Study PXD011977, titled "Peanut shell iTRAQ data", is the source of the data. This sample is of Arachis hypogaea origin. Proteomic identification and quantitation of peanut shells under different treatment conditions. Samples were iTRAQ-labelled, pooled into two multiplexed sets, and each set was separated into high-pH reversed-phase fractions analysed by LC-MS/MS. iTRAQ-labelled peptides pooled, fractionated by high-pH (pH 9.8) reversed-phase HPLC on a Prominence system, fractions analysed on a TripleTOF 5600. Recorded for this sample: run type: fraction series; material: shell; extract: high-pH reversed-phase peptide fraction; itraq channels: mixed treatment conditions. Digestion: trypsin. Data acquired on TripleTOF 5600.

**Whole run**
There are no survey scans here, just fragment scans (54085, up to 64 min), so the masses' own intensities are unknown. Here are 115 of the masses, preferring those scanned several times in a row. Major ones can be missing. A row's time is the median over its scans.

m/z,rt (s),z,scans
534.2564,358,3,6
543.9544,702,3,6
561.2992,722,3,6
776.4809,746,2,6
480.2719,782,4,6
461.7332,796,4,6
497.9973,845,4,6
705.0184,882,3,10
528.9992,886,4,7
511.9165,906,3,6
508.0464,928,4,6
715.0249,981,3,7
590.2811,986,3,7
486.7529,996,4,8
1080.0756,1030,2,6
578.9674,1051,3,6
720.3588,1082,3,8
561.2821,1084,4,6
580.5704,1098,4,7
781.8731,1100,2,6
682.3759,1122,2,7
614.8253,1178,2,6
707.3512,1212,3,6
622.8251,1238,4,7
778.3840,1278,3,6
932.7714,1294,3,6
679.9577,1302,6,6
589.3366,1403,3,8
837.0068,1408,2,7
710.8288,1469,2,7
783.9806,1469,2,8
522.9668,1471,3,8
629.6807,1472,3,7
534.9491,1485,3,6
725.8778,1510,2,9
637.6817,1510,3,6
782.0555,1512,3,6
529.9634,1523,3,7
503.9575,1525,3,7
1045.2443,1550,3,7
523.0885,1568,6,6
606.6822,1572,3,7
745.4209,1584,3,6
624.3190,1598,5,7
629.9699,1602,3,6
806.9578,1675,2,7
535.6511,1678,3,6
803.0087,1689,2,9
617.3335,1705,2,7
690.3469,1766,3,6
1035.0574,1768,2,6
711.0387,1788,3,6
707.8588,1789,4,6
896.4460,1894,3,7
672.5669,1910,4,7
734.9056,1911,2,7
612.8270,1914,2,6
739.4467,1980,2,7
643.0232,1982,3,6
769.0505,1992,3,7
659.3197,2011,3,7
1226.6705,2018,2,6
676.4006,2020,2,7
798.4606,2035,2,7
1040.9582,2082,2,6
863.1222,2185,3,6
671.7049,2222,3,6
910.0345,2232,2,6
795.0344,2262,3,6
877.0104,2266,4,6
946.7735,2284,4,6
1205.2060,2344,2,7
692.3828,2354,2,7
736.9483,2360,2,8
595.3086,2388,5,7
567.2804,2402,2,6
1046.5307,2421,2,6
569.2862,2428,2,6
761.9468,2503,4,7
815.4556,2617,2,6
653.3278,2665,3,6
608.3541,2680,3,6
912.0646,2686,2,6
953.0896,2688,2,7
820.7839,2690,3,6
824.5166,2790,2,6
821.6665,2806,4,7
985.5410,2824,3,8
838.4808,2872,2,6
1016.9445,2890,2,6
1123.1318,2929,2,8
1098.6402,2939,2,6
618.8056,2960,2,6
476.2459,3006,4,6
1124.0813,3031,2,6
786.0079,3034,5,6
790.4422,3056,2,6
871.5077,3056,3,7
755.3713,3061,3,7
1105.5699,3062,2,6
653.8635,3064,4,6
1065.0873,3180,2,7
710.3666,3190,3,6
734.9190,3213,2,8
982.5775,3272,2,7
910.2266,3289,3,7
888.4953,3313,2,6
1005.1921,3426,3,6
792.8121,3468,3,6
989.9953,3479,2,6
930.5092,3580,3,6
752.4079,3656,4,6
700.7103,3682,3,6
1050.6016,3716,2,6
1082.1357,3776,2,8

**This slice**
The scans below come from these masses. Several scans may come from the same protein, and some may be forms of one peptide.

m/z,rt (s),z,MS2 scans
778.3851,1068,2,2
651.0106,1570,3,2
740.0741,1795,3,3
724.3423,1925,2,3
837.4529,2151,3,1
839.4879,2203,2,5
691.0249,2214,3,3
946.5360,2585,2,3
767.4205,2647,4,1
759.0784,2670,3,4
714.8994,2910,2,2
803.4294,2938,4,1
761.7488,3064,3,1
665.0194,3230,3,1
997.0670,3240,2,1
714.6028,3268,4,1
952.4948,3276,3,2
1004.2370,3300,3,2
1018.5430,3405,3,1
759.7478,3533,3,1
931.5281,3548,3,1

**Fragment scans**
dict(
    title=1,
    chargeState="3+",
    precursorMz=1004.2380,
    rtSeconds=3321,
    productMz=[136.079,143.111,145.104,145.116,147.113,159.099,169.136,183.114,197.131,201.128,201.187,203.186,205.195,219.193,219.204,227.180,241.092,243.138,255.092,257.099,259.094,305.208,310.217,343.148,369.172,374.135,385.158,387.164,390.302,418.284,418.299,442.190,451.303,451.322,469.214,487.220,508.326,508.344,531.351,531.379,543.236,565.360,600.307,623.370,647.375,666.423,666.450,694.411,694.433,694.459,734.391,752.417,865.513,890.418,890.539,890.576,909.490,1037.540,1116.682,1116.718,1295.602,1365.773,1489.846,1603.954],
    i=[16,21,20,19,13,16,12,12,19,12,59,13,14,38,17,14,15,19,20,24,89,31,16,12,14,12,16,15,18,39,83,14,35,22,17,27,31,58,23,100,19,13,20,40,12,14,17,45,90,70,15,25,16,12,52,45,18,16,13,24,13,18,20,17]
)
Interpreted peaks: 451.322: y1, 508.344: y2, 623.370: y3, 752.417: y4, 1037.540: y7, 1295.602: y9, 418.299: b1, 531.379: b2, 694.433: b3, 890.576: b5, 1116.718: b7, 734.391: y4-H2O, 390.302: a1, 666.450: a3, 310.217: PVL internal
Candidates:
1. (itraq8)-LLYPVLLSNGNLLEEGDLEN(deam)GK(itraq8) picked at isotope +1: about even, 40%
From: a variant or close relative of Puromycin-sensitive aminopeptidase (Ahy_A03g012627, A0A445DU18), if the peptide is right

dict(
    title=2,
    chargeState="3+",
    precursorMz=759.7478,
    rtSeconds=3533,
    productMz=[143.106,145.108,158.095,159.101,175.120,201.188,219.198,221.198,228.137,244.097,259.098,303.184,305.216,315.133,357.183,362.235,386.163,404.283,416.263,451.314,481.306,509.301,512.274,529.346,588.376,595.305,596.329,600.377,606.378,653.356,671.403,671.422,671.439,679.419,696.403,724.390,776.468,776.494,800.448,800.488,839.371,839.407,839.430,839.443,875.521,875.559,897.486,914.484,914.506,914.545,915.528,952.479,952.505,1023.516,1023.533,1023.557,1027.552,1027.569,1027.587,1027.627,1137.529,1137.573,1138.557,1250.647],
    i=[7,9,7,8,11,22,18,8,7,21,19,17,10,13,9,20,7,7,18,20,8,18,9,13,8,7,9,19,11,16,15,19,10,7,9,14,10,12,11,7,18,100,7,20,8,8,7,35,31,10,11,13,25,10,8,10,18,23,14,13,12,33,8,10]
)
Interpreted peaks: 175.120: y1, 416.263: y4, 529.346: y5, 600.377: y6, 671.422: y7, 800.448: y8, 914.506: y9, 1027.587: y10, 362.235: b1, 509.301: b2, 596.329: b3, 653.356: b4, 724.390: b5, 839.430: b6, 952.505: b7, 1023.533: b8, 1137.573: b9, 1250.647: b10, 158.095: y1-NH3, 897.486: y9-NH3, 481.306: a2, 386.163: NEAA internal
Candidates:
1. (itraq8)-GFSGADLANLLNEAAILAGR: almost certain, 99%
From: AAA+ ATPase domain-containing protein (Ahy_A03g010386, A0A445DM32)

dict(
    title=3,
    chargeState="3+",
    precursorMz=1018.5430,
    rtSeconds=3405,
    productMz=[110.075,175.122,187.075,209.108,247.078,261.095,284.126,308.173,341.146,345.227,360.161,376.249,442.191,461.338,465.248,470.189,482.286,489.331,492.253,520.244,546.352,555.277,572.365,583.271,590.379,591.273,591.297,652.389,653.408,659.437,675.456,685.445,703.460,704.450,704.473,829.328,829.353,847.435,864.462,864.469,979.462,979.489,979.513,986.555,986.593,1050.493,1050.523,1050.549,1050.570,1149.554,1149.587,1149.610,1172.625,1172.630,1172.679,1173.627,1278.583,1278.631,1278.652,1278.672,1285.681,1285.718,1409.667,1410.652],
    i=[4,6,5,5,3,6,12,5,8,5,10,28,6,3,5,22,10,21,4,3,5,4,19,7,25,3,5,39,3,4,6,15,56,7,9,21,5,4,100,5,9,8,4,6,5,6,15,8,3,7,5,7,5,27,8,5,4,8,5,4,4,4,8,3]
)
Interpreted peaks: 175.122: y1, 345.227: y3, 482.286: y4, 652.389: y6, 864.469: y8, 979.489: y9, 1050.523: y10, 1149.610: y11, 1278.652: y12, 1409.667: y13, 376.249: b1, 489.331: b2, 590.379: b3, 703.460: b4, 986.593: b7, 1172.630: b9, 1285.718: b10, 465.248: y4-NH3, 847.435: y8-NH3, 572.365: b3-H2O, 685.445: b4-H2O, 461.338: a2, 308.173: AVH internal, 341.146: PGEG internal, 360.161: IMD internal, 470.189: PGEGE internal, 583.271: PGEGEI internal, 1173.627: b9+i
Candidates:
1. (itraq8)-AITLPGEGEIMDLMEVADPDAVHAVR: almost certain, 99%
From: Puromycin-sensitive aminopeptidase (Ahy_A03g012627, A0A445DU18)

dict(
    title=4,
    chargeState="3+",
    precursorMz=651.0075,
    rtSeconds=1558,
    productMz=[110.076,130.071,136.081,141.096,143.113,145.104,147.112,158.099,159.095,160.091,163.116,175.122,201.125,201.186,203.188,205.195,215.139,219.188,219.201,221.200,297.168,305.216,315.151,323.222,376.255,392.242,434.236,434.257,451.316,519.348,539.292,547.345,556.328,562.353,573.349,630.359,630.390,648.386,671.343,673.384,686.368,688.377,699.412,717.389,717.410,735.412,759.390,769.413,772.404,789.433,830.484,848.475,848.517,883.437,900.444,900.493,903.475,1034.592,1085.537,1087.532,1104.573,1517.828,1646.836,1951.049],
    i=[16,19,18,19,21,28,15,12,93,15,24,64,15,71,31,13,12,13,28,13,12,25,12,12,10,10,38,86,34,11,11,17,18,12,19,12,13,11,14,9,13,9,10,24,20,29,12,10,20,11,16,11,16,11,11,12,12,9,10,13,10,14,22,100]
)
Interpreted peaks: 175.122: y1, 573.349: y4, 688.377: y5, 789.433: y6, 1517.828: y12, 434.257: b1, 547.345: b2, 648.386: b3, 735.412: b4, 848.517: b5, 1034.592: b6, 556.328: y4-NH3, 671.343: y5-NH3, 772.404: y6-NH3, 900.444: y7-NH3, 1085.537: y8-H2O, 630.390: b3-H2O, 717.410: b4-H2O, 830.484: b5-H2O, 519.348: a2, 159.095: Imm-W, 305.216: whole tag
Candidates:
1. (itraq8)-EITSIWQTDELRR: almost certain, 99%
From: phosphoenolpyruvate carboxylase (Ahy_A09g041379, A0A445BCL2)

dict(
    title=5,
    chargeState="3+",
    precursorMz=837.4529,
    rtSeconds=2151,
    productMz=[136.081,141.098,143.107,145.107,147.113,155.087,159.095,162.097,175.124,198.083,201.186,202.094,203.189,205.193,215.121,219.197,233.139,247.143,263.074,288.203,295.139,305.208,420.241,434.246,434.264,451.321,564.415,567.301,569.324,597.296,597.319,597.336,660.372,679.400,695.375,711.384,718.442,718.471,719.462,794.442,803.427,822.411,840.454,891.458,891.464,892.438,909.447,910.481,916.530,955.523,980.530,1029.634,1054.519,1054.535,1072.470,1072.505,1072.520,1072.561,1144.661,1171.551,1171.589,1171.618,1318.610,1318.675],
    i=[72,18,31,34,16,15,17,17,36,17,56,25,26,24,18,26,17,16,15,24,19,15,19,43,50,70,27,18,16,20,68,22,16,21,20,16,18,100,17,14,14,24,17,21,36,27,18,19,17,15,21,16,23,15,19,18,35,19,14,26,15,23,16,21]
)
Interpreted peaks: 451.321: y1, 718.471: y4, 980.530: y6, 434.264: b1, 597.319: b2, 909.447: b5, 1072.520: b6, 1171.589: b7, 1318.675: b8, 891.458: b5-H2O, 892.438: b5-NH3, 1054.519: b6-H2O, 569.324: a2
Candidates:
1. (itraq8)-EYPQSYVFVIDM(ox)PGLK(itraq8): almost certain, 99%
From: SHSP domain-containing protein (Ahy_A07g033254, A0A445C8Q9)

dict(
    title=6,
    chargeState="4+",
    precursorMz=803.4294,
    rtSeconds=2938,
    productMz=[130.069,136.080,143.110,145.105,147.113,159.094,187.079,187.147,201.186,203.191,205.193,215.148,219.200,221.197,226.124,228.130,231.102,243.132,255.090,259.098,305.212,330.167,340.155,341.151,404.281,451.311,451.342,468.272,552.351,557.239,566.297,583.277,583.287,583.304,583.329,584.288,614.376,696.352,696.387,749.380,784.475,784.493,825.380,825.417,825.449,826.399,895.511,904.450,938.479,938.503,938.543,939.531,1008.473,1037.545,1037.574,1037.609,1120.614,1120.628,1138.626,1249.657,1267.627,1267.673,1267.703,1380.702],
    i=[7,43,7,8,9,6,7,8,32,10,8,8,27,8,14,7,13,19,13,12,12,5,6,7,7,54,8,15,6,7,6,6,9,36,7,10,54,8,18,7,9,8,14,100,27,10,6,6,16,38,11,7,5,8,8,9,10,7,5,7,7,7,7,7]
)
Interpreted peaks: 451.311: y1, 614.376: y2, 784.493: y4, 468.272: b1, 583.304: b2, 696.387: b3, 825.417: b4, 938.503: b5, 1037.574: b6, 1138.626: b7, 1267.673: b8, 895.511: y5-H2O, 825.449: y12-H2O(2+), 1120.614: b7-H2O, 1249.657: b8-H2O, 243.132: LE internal, 305.212: whole tag
Candidates:
1. (itraq8)-YDLEIVTEIYPQNNTSLEGLYK(itraq8): almost certain, 99%
From: Puromycin-sensitive aminopeptidase (Ahy_A03g012627, A0A445DU18)

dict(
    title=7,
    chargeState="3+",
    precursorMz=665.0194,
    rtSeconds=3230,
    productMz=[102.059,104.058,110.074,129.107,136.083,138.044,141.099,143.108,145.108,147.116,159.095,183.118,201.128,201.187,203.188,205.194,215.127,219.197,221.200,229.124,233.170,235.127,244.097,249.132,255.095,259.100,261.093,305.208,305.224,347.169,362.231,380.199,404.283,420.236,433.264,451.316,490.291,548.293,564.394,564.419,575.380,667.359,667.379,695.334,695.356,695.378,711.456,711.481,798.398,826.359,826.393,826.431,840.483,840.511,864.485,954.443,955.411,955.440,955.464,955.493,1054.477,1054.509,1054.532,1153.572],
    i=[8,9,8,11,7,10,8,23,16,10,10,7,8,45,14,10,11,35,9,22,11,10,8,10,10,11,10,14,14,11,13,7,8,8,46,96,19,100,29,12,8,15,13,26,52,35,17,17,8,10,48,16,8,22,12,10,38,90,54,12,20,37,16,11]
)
Interpreted peaks: 451.316: y1, 564.394: y2, 711.481: y3, 840.511: y4, 433.264: b1, 548.293: b2, 695.356: b3, 826.393: b4, 955.440: b5, 1054.509: b6, 1153.572: b7, 667.379: a3, 305.208: whole tag
Candidates:
1. (itraq8)-QDFMEVVEFLK(itraq8): almost certain, 99%
From: AAA+ ATPase domain-containing protein (Ahy_A03g010386, A0A445DM32)

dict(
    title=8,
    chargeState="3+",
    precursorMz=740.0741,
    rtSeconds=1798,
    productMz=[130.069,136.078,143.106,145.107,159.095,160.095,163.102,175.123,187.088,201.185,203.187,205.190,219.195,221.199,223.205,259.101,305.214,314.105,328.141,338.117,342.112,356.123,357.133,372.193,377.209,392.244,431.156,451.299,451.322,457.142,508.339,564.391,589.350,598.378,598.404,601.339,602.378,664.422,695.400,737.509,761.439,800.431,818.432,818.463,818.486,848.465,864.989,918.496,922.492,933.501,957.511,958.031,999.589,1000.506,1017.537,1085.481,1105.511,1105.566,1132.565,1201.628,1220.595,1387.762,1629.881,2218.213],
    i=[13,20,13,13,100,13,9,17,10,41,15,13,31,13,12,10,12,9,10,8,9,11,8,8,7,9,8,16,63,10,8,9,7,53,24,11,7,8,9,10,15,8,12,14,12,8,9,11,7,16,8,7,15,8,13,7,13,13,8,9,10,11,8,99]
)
Interpreted peaks: 589.350: y5, 918.496: y8, 737.509: b1, 999.589: b3, 601.339: b5(2+), 1387.762: b7, 1629.881: b9, 864.989: b10(2+), 1201.628: y11-H2O, 2218.213: precursor, 305.214: whole tag
Candidates:
1. (itraq8)-K(itraq8)FDSDVSLEVIAMR: highly likely, 90%
From: AAA+ ATPase domain-containing protein (Ahy_A03g010386, A0A445DM32)

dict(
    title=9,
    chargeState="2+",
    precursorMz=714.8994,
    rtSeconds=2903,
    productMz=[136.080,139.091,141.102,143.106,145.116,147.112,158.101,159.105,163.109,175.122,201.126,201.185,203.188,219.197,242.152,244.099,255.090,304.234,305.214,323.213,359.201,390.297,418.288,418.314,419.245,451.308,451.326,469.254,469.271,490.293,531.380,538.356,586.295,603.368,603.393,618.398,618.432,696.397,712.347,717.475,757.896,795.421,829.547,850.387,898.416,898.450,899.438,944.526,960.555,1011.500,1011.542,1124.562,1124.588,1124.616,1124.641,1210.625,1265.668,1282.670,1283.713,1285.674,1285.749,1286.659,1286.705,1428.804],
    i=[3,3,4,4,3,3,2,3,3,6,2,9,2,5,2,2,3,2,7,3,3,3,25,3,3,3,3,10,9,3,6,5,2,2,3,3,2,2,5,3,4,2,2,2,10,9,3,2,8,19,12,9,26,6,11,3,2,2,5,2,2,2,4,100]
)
Interpreted peaks: 469.254: y3, 712.347: y5, 898.450: y7, 1011.542: y8, 531.380: b2, 717.475: b4, 960.555: b6, 390.297: a1, 1428.804: precursor, 305.214: whole tag
Candidates:
1. (itraq8)-LISVQDFFR: highly likely, 90%
From: EF-hand domain-containing protein (Ahy_A09g041503, A0A445BD01)

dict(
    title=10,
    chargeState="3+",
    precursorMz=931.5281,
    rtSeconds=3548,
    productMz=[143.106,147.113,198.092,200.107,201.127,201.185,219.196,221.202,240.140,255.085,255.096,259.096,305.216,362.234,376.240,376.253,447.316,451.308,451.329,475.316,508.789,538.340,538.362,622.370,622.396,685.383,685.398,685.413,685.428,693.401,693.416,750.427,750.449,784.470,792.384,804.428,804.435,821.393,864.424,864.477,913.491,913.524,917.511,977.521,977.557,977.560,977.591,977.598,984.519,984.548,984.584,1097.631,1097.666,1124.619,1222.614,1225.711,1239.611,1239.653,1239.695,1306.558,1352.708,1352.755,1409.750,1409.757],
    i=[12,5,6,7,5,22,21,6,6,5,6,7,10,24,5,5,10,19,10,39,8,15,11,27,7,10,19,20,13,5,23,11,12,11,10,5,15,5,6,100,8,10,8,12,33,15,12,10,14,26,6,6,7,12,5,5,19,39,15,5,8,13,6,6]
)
Interpreted peaks: 451.308: y1, 538.340: y2, 685.413: y3, 784.470: y4, 913.524: y5, 984.584: y6, 1097.666: y7, 1225.711: y8, 362.234: b1, 475.316: b2, 622.396: b3, 693.416: b4, 750.449: b5, 864.477: b6, 977.560: b7, 1124.619: b8, 1239.653: b9, 1352.755: b10, 1409.757: b11, 1222.614: b9-NH3, 447.316: a2
Candidates:
1. (itraq8)-GIFAGNIFDLGSAQLAEVFSK(itraq8): almost certain, 99%
From: Damage-control phosphatase ARMT1-like metal-binding domain-containing protein (Ahy_B05g074163, A0A444YYF0)

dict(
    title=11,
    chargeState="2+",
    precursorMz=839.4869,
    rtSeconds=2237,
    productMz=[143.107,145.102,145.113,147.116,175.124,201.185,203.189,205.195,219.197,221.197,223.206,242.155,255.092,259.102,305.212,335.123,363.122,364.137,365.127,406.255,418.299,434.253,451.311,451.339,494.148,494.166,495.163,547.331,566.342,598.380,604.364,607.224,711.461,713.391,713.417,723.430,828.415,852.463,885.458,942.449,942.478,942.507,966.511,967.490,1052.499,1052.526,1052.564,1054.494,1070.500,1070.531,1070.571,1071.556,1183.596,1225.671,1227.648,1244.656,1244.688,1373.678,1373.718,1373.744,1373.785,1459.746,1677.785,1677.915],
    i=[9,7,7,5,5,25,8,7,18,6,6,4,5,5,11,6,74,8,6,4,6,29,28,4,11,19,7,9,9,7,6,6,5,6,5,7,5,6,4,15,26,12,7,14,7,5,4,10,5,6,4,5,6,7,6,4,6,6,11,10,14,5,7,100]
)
Interpreted peaks: 451.311: y1, 598.380: y2, 711.461: y3, 1244.688: y8, 434.253: b1, 547.331: b2, 852.463: b5, 967.490: b6, 1227.648: b8, 406.255: a1
Candidates:
1. (itraq8)-ELGFTDIFK(itraq8): almost certain, 99%
From: Damage-control phosphatase ARMT1-like metal-binding domain-containing protein (Ahy_B05g074163, A0A444YYF0)

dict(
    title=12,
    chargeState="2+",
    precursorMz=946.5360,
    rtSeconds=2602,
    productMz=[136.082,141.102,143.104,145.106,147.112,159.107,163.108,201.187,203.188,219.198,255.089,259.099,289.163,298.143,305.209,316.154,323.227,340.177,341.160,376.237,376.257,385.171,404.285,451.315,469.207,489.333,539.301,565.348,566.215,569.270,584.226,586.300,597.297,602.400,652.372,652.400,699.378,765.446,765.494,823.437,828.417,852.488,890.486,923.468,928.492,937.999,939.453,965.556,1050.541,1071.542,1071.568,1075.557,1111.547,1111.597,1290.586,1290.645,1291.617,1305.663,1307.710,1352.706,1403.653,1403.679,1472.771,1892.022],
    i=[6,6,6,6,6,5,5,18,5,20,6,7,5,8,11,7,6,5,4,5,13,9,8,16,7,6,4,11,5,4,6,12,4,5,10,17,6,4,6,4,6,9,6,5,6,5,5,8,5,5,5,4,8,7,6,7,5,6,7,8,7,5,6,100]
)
Interpreted peaks: 289.163: y2, 586.300: y5, 699.378: y6, 828.417: y7, 1290.645: y11, 376.257: b1, 489.333: b2, 965.556: b6, 569.270: y5-NH3, 937.999: precursor-NH3(2+)
Candidates:
1. (itraq8)-ALLSEFVEIPAENR: highly likely, 90%
From: AAA+ ATPase domain-containing protein (Ahy_A03g010386, A0A445DM32)

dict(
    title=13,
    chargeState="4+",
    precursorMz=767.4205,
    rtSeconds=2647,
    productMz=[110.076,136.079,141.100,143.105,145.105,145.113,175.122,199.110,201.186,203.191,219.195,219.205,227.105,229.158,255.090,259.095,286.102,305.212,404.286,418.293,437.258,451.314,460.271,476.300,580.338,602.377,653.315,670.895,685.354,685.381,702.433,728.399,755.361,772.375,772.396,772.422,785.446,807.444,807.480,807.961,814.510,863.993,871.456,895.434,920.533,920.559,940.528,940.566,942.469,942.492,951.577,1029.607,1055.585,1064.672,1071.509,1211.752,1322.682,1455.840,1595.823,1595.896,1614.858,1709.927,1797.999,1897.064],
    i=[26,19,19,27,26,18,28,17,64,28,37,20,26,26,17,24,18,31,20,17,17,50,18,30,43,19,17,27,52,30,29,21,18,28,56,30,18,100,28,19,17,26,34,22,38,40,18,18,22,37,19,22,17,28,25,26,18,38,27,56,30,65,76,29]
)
Interpreted peaks: 175.122: y1, 685.354: y6, 772.396: y7, 871.456: y8, 942.492: y9, 476.300: b3(2+), 1064.672: b4, 1211.752: b5, 670.895: b6(2+), 1455.840: b7, 728.399: b7(2+), 807.444: b9(2+), 863.993: b10(2+), 1797.999: b11, 1897.064: b12, 755.361: y7-NH3, 1322.682: y13-H2O, 1595.896: b9-H2O, 1709.927: b10-NH3, 940.528: b12-NH3(2+), 305.212: whole tag
Candidates:
1. (itraq8)-K(itraq8)VDLFEN(deam)GTIAVVEAVSPELGNR: almost certain, 98%
From: a variant or close relative of AAA+ ATPase domain-containing protein (Ahy_A03g010386, A0A445DM32)

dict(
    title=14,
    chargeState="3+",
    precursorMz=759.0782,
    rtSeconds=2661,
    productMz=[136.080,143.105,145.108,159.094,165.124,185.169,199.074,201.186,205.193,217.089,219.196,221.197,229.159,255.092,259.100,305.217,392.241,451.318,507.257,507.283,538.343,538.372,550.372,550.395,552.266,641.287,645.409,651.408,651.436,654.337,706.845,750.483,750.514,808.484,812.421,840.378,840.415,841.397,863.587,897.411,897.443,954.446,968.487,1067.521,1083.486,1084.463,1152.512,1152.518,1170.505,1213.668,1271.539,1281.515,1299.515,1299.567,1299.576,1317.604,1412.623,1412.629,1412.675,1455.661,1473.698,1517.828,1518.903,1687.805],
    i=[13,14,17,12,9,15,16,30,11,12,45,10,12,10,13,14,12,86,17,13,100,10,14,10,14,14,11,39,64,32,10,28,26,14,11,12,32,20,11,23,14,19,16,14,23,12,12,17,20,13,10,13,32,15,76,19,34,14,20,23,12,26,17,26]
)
Interpreted peaks: 451.318: y1, 538.343: y2, 651.436: y3, 750.514: y4, 863.587: y5, 392.241: b1, 654.337: b3, 840.415: b4, 897.443: b5, 954.446: b6, 1083.486: b7, 1299.576: b9, 1412.675: b10, 1152.518: b8-H2O, 812.421: a4, 159.094: Imm-W
Candidates:
1. (itraq8)-SDFWGGESELLVLSK(itraq8): almost certain, 99%
From: Ubiquitin thioesterase OTU (Ahy_B02g061017, A0A445AJV3)

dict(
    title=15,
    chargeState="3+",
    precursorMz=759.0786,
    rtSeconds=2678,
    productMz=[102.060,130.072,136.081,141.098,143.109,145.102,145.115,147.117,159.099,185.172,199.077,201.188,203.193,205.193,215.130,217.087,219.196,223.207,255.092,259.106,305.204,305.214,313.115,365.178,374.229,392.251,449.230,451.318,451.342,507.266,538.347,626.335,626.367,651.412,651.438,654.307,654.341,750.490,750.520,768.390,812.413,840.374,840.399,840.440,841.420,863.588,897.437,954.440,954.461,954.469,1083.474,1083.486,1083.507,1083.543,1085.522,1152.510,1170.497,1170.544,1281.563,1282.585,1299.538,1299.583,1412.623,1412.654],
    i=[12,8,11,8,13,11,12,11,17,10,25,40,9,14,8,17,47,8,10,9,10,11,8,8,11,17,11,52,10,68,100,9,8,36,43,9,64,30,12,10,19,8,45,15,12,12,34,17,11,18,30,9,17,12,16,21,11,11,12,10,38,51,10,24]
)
The same precursor as scan 14 and at about the same time. Recurring here: that scan's b6, b7, b9, b10, y1, y2, y3 and y5.
Interpreted peaks: 451.318: y1, 538.347: y2, 651.438: y3, 750.490: y4, 863.588: y5, 392.251: b1, 507.266: b2, 654.341: b3, 897.437: b5, 954.461: b6, 1083.507: b7, 1170.544: b8, 1299.583: b9, 1412.654: b10, 1152.510: b8-H2O, 1281.563: b9-H2O, 626.335: a3, 305.214: whole tag
Candidates:
1. (itraq8)-SDFWGGESELLVLSK(itraq8): almost certain, 99%
From: Ubiquitin thioesterase OTU (Ahy_B02g061017, A0A445AJV3)

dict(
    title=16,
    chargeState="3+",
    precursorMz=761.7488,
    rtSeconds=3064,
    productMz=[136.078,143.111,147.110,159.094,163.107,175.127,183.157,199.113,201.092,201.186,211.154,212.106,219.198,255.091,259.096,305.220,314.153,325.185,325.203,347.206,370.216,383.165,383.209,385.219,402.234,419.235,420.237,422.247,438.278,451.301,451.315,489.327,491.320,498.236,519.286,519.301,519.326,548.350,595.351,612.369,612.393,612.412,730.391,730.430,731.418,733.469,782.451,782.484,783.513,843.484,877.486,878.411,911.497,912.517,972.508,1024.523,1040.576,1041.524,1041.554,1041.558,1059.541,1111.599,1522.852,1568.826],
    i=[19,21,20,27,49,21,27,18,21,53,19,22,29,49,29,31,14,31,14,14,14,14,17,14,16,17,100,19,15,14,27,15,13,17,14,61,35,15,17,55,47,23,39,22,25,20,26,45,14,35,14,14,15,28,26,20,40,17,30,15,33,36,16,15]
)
Interpreted peaks: 612.393: y5, 782.484: y7, 1040.576: y9, 1111.599: y10, 420.237: b1, 519.301: b2, 730.391: b4, 843.484: b5, 972.508: b6, 1059.541: b7, 385.219: y3-NH3, 595.351: y5-NH3, 1041.554: b7-H2O, 491.320: a2, 325.185: PNL internal
Candidates:
1. (itraq8)-DVPNLESIAEEGLPINLR: highly likely, 90%
From: NB-ARC domain-containing protein (Ahy_B01g051393, A0A445ALU9)

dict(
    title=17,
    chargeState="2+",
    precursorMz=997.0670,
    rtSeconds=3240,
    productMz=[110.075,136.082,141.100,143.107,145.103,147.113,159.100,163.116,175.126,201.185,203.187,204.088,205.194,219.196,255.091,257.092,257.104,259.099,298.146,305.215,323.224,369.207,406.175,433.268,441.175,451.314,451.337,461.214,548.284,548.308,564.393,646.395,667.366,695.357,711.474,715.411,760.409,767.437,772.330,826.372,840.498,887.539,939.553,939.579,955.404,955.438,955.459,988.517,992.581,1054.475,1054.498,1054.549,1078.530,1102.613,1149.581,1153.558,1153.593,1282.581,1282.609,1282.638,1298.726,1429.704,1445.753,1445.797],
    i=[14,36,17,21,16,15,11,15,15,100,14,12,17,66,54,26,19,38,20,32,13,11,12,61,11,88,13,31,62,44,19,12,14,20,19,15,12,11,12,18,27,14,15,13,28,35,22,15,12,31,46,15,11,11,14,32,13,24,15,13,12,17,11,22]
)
The same neutral mass as scan 7, in a different charge state and at about the same time. Shared peaks include scan 7's b3, b5, b6, b7, y1, y2, y3 and y4.
Interpreted peaks: 451.314: y1, 564.393: y2, 711.474: y3, 840.498: y4, 939.579: y5, 1298.726: y8, 1445.797: y9, 433.268: b1, 548.308: b2, 695.357: b3, 955.459: b5, 1054.498: b6, 1153.593: b7, 1282.638: b8, 1429.704: b9, 667.366: a3, 988.517: precursor-NH3(2+)
Candidates:
1. (itraq8)-QDFMEVVEFLK(itraq8): almost certain, 99%
From: AAA+ ATPase domain-containing protein (Ahy_A03g010386, A0A445DM32)

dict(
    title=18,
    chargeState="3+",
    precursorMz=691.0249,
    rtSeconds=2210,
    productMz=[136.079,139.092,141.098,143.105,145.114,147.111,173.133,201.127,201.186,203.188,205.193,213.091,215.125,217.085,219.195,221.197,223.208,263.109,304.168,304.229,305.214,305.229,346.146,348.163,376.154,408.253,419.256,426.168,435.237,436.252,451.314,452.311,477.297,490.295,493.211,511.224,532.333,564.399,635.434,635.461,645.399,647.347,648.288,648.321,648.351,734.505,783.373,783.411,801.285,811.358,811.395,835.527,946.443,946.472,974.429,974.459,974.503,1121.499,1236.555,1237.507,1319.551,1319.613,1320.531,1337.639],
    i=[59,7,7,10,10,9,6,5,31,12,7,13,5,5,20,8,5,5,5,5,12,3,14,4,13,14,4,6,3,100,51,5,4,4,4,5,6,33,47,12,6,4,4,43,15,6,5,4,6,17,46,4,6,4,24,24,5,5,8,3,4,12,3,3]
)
Interpreted peaks: 451.314: y1, 564.399: y2, 635.434: y3, 734.505: y4, 436.252: b1, 648.321: b3, 811.395: b4, 974.459: b5, 1236.555: b7, 1319.613: b8-H2O, 408.253: a1, 426.168: YFD internal, 305.214: whole tag
Candidates:
1. (itraq8)-MPDYYFDTVALK(itraq8): almost certain, 99%
From: a variant or close relative of Puromycin-sensitive aminopeptidase (Ahy_A03g012627, A0A445DU18)

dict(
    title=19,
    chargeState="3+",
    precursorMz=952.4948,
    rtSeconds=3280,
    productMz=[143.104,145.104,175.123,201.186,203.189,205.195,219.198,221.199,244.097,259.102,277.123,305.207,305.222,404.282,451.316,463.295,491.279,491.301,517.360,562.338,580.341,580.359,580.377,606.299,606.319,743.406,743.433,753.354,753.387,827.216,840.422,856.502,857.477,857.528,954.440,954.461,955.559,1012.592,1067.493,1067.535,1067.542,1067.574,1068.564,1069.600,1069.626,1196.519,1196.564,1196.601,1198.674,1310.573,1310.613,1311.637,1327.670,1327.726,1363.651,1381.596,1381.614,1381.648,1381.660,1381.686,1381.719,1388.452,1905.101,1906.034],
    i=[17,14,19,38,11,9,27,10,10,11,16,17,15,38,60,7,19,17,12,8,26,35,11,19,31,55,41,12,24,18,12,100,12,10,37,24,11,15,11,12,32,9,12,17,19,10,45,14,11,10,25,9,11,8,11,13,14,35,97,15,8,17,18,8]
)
Interpreted peaks: 451.316: y1, 580.359: y2, 743.433: y3, 856.502: y4, 955.559: y5, 1012.592: y6, 1069.626: y7, 1198.674: y8, 1327.726: y9, 491.301: b1, 606.319: b2, 753.387: b3, 840.422: b4, 954.461: b5, 1067.542: b6, 1196.601: b7, 1310.613: b8, 1381.660: b9, 1363.651: b9-H2O, 463.295: a1
Candidates:
1. (itraq8)-WDFSNLENAFEEGGVLYEK(itraq8): almost certain, 99%
From: Protein HEAT INTOLERANT 4-like (Ahy_B03g063484, A0A444ZXA3)

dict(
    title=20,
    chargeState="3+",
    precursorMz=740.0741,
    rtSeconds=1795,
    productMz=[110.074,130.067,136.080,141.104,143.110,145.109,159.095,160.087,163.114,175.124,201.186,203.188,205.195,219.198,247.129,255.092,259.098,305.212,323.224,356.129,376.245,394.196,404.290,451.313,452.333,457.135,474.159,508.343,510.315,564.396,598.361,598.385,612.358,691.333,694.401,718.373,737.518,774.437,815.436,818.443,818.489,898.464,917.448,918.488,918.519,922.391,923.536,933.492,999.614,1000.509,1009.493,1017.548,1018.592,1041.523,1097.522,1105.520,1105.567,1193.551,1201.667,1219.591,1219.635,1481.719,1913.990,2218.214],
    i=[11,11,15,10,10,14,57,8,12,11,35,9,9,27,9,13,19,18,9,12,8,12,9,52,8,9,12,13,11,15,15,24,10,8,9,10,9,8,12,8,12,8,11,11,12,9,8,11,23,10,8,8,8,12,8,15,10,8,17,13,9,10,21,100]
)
Interpreted peaks: 918.519: y8, 1219.635: y11, 1481.719: y13, 737.518: b1, 999.614: b3, 1201.667: b5, 694.401: b7(2+), 815.436: b9(2+), 305.212: whole tag
Candidates:
1. (itraq8)-K(itraq8)FDSDVSLEVIAMR: highly likely, 90%
From: AAA+ ATPase domain-containing protein (Ahy_A03g010386, A0A445DM32)

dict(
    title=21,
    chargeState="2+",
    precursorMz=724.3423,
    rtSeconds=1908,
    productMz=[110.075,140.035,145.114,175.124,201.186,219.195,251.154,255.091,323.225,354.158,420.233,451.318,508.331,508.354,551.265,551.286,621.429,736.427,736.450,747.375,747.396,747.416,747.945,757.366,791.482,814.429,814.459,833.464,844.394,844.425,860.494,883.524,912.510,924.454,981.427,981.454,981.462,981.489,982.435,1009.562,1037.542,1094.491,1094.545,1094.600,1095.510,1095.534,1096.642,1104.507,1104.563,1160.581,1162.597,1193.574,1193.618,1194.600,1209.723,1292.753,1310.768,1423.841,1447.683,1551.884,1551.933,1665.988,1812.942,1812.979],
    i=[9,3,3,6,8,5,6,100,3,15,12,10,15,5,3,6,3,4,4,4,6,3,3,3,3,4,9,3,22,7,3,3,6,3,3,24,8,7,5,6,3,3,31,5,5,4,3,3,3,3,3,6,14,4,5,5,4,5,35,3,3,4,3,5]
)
Interpreted peaks: nothing assigned
Candidates: unidentified

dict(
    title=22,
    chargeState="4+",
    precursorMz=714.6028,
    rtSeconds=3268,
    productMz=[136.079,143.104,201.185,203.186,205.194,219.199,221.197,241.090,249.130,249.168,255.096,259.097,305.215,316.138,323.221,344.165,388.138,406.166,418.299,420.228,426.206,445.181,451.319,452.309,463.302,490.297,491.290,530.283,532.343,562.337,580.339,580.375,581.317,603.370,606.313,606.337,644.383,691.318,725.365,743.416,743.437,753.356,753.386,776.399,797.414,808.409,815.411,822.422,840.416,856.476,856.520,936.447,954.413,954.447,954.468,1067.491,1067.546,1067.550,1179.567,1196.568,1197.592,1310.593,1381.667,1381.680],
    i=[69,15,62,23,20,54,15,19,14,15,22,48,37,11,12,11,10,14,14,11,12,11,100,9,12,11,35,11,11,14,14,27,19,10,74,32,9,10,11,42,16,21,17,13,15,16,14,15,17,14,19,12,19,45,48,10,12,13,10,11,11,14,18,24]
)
Same neutral mass as scan 19, in a different charge state and at about the same time. Recurring here: that scan's b3, b4, b5, b6, b9, y1, y3 and y4.
Interpreted peaks: 451.319: y1, 743.416: y3, 856.520: y4, 491.290: b1, 606.313: b2, 753.386: b3, 840.416: b4, 954.468: b5, 1067.546: b6, 1196.568: b7, 1381.667: b9, 822.422: b4-H2O, 936.447: b5-H2O, 1179.567: b7-NH3, 463.302: a1
Candidates:
1. (itraq8)-WDFSNLENAFEEGGVLYEK(itraq8): almost certain, 99%
From: Protein HEAT INTOLERANT 4-like (Ahy_B03g063484, A0A444ZXA3)

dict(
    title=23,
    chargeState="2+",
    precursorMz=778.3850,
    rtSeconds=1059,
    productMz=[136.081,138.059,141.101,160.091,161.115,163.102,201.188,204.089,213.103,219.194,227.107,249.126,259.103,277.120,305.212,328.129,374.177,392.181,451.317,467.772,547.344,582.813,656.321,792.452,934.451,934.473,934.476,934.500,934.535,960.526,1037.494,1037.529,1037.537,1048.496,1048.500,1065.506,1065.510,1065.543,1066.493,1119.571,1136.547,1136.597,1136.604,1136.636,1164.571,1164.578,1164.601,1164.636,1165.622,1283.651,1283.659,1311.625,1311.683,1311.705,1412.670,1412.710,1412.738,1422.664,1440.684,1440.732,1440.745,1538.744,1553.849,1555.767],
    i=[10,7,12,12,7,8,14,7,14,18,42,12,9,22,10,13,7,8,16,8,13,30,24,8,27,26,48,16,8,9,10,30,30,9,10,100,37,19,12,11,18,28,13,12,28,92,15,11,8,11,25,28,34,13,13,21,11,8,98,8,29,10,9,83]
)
Interpreted peaks: 392.181: y3, 934.500: b5, 1065.543: b6, 1164.601: b7, 582.813: b7(2+), 1311.683: b8, 1440.732: b9, 227.107: y2-H2O, 374.177: y3-H2O, 1048.500: b6-NH3, 1412.738: a9
Candidates:
1. (itraq8)-RETENMVFEP: highly likely, 90%
From: Cysteine synthase (Ahy_A09g044323, A0A445BK32)

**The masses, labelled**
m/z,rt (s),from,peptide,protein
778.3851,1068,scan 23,(itraq8)-RETENMVFEP,Cysteine synthase (A0A445BK32)
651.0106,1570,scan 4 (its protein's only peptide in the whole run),(itraq8)-EITSIWQTDELRR,phosphoenolpyruvate carboxylase (A0A445BCL2) (rests on one peptide)
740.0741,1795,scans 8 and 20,(itraq8)-K(itraq8)FDSDVSLEVIAMR,AAA+ ATPase domain-containing protein (A0A445DM32)
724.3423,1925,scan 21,unassigned,-
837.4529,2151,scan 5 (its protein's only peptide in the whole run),(itraq8)-EYPQSYVFVIDM(ox)PGLK(itraq8),SHSP domain-containing protein (A0A445C8Q9) (rests on one peptide)
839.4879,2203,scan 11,(itraq8)-ELGFTDIFK(itraq8),Damage-control phosphatase ARMT1-like metal-binding domain-containing protein (A0A444YYF0)
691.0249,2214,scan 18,(itraq8)-MPDYYFDTVALK(itraq8),a variant or close relative of Puromycin-sensitive aminopeptidase (A0A445DU18)
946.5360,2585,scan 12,(itraq8)-ALLSEFVEIPAENR,AAA+ ATPase domain-containing protein (A0A445DM32)
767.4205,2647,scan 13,(itraq8)-K(itraq8)VDLFEN(deam)GTIAVVEAVSPELGNR,a variant or close relative of AAA+ ATPase domain-containing protein (A0A445DM32)
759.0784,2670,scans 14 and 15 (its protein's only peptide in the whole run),(itraq8)-SDFWGGESELLVLSK(itraq8),Ubiquitin thioesterase OTU (A0A445AJV3) (rests on one peptide)
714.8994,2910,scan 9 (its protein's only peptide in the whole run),(itraq8)-LISVQDFFR,EF-hand domain-containing protein (A0A445BD01) (rests on one peptide)
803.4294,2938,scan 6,(itraq8)-YDLEIVTEIYPQNNTSLEGLYK(itraq8),Puromycin-sensitive aminopeptidase (A0A445DU18)
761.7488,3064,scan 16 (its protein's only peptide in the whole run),(itraq8)-DVPNLESIAEEGLPINLR,NB-ARC domain-containing protein (A0A445ALU9) (rests on one peptide)
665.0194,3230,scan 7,(itraq8)-QDFMEVVEFLK(itraq8),AAA+ ATPase domain-containing protein (A0A445DM32)
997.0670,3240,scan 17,(itraq8)-QDFMEVVEFLK(itraq8),AAA+ ATPase domain-containing protein (A0A445DM32)
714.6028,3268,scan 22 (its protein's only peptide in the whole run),(itraq8)-WDFSNLENAFEEGGVLYEK(itraq8),Protein HEAT INTOLERANT 4-like (A0A444ZXA3) (rests on one peptide)
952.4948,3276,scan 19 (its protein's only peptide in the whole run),(itraq8)-WDFSNLENAFEEGGVLYEK(itraq8),Protein HEAT INTOLERANT 4-like (A0A444ZXA3) (rests on one peptide)
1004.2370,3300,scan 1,(itraq8)-LLYPVLLSNGNLLEEGDLEN(deam)GK(itraq8) picked at isotope +1 (only a guess),"a variant or close relative of Puromycin-sensitive aminopeptidase (A0A445DU18), if the peptide is right"
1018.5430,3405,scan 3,(itraq8)-AITLPGEGEIMDLMEVADPDAVHAVR,Puromycin-sensitive aminopeptidase (A0A445DU18)
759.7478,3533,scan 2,(itraq8)-GFSGADLANLLNEAAILAGR,AAA+ ATPase domain-containing protein (A0A445DM32)
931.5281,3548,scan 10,(itraq8)-GIFAGNIFDLGSAQLAEVFSK(itraq8),Damage-control phosphatase ARMT1-like metal-binding domain-containing protein (A0A444YYF0)

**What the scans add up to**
- Scans 2, 7, 8, 12, 13, 17 and 20: 5 peptides of AAA+ ATPase domain-containing protein (Ahy_A03g010386, A0A445DM32) or of its close relatives.
- Scans 3, 6 and 18: 3 peptides of Puromycin-sensitive aminopeptidase (Ahy_A03g012627, A0A445DU18) or of its close relatives. Scan 1 may belong here too.
- Scans 10 and 11: 2 peptides of Damage-control phosphatase ARMT1-like metal-binding domain-containing protein (Ahy_B05g074163, A0A444YYF0). These scans cover residues 113-121 and 158-178 of its 391 residues.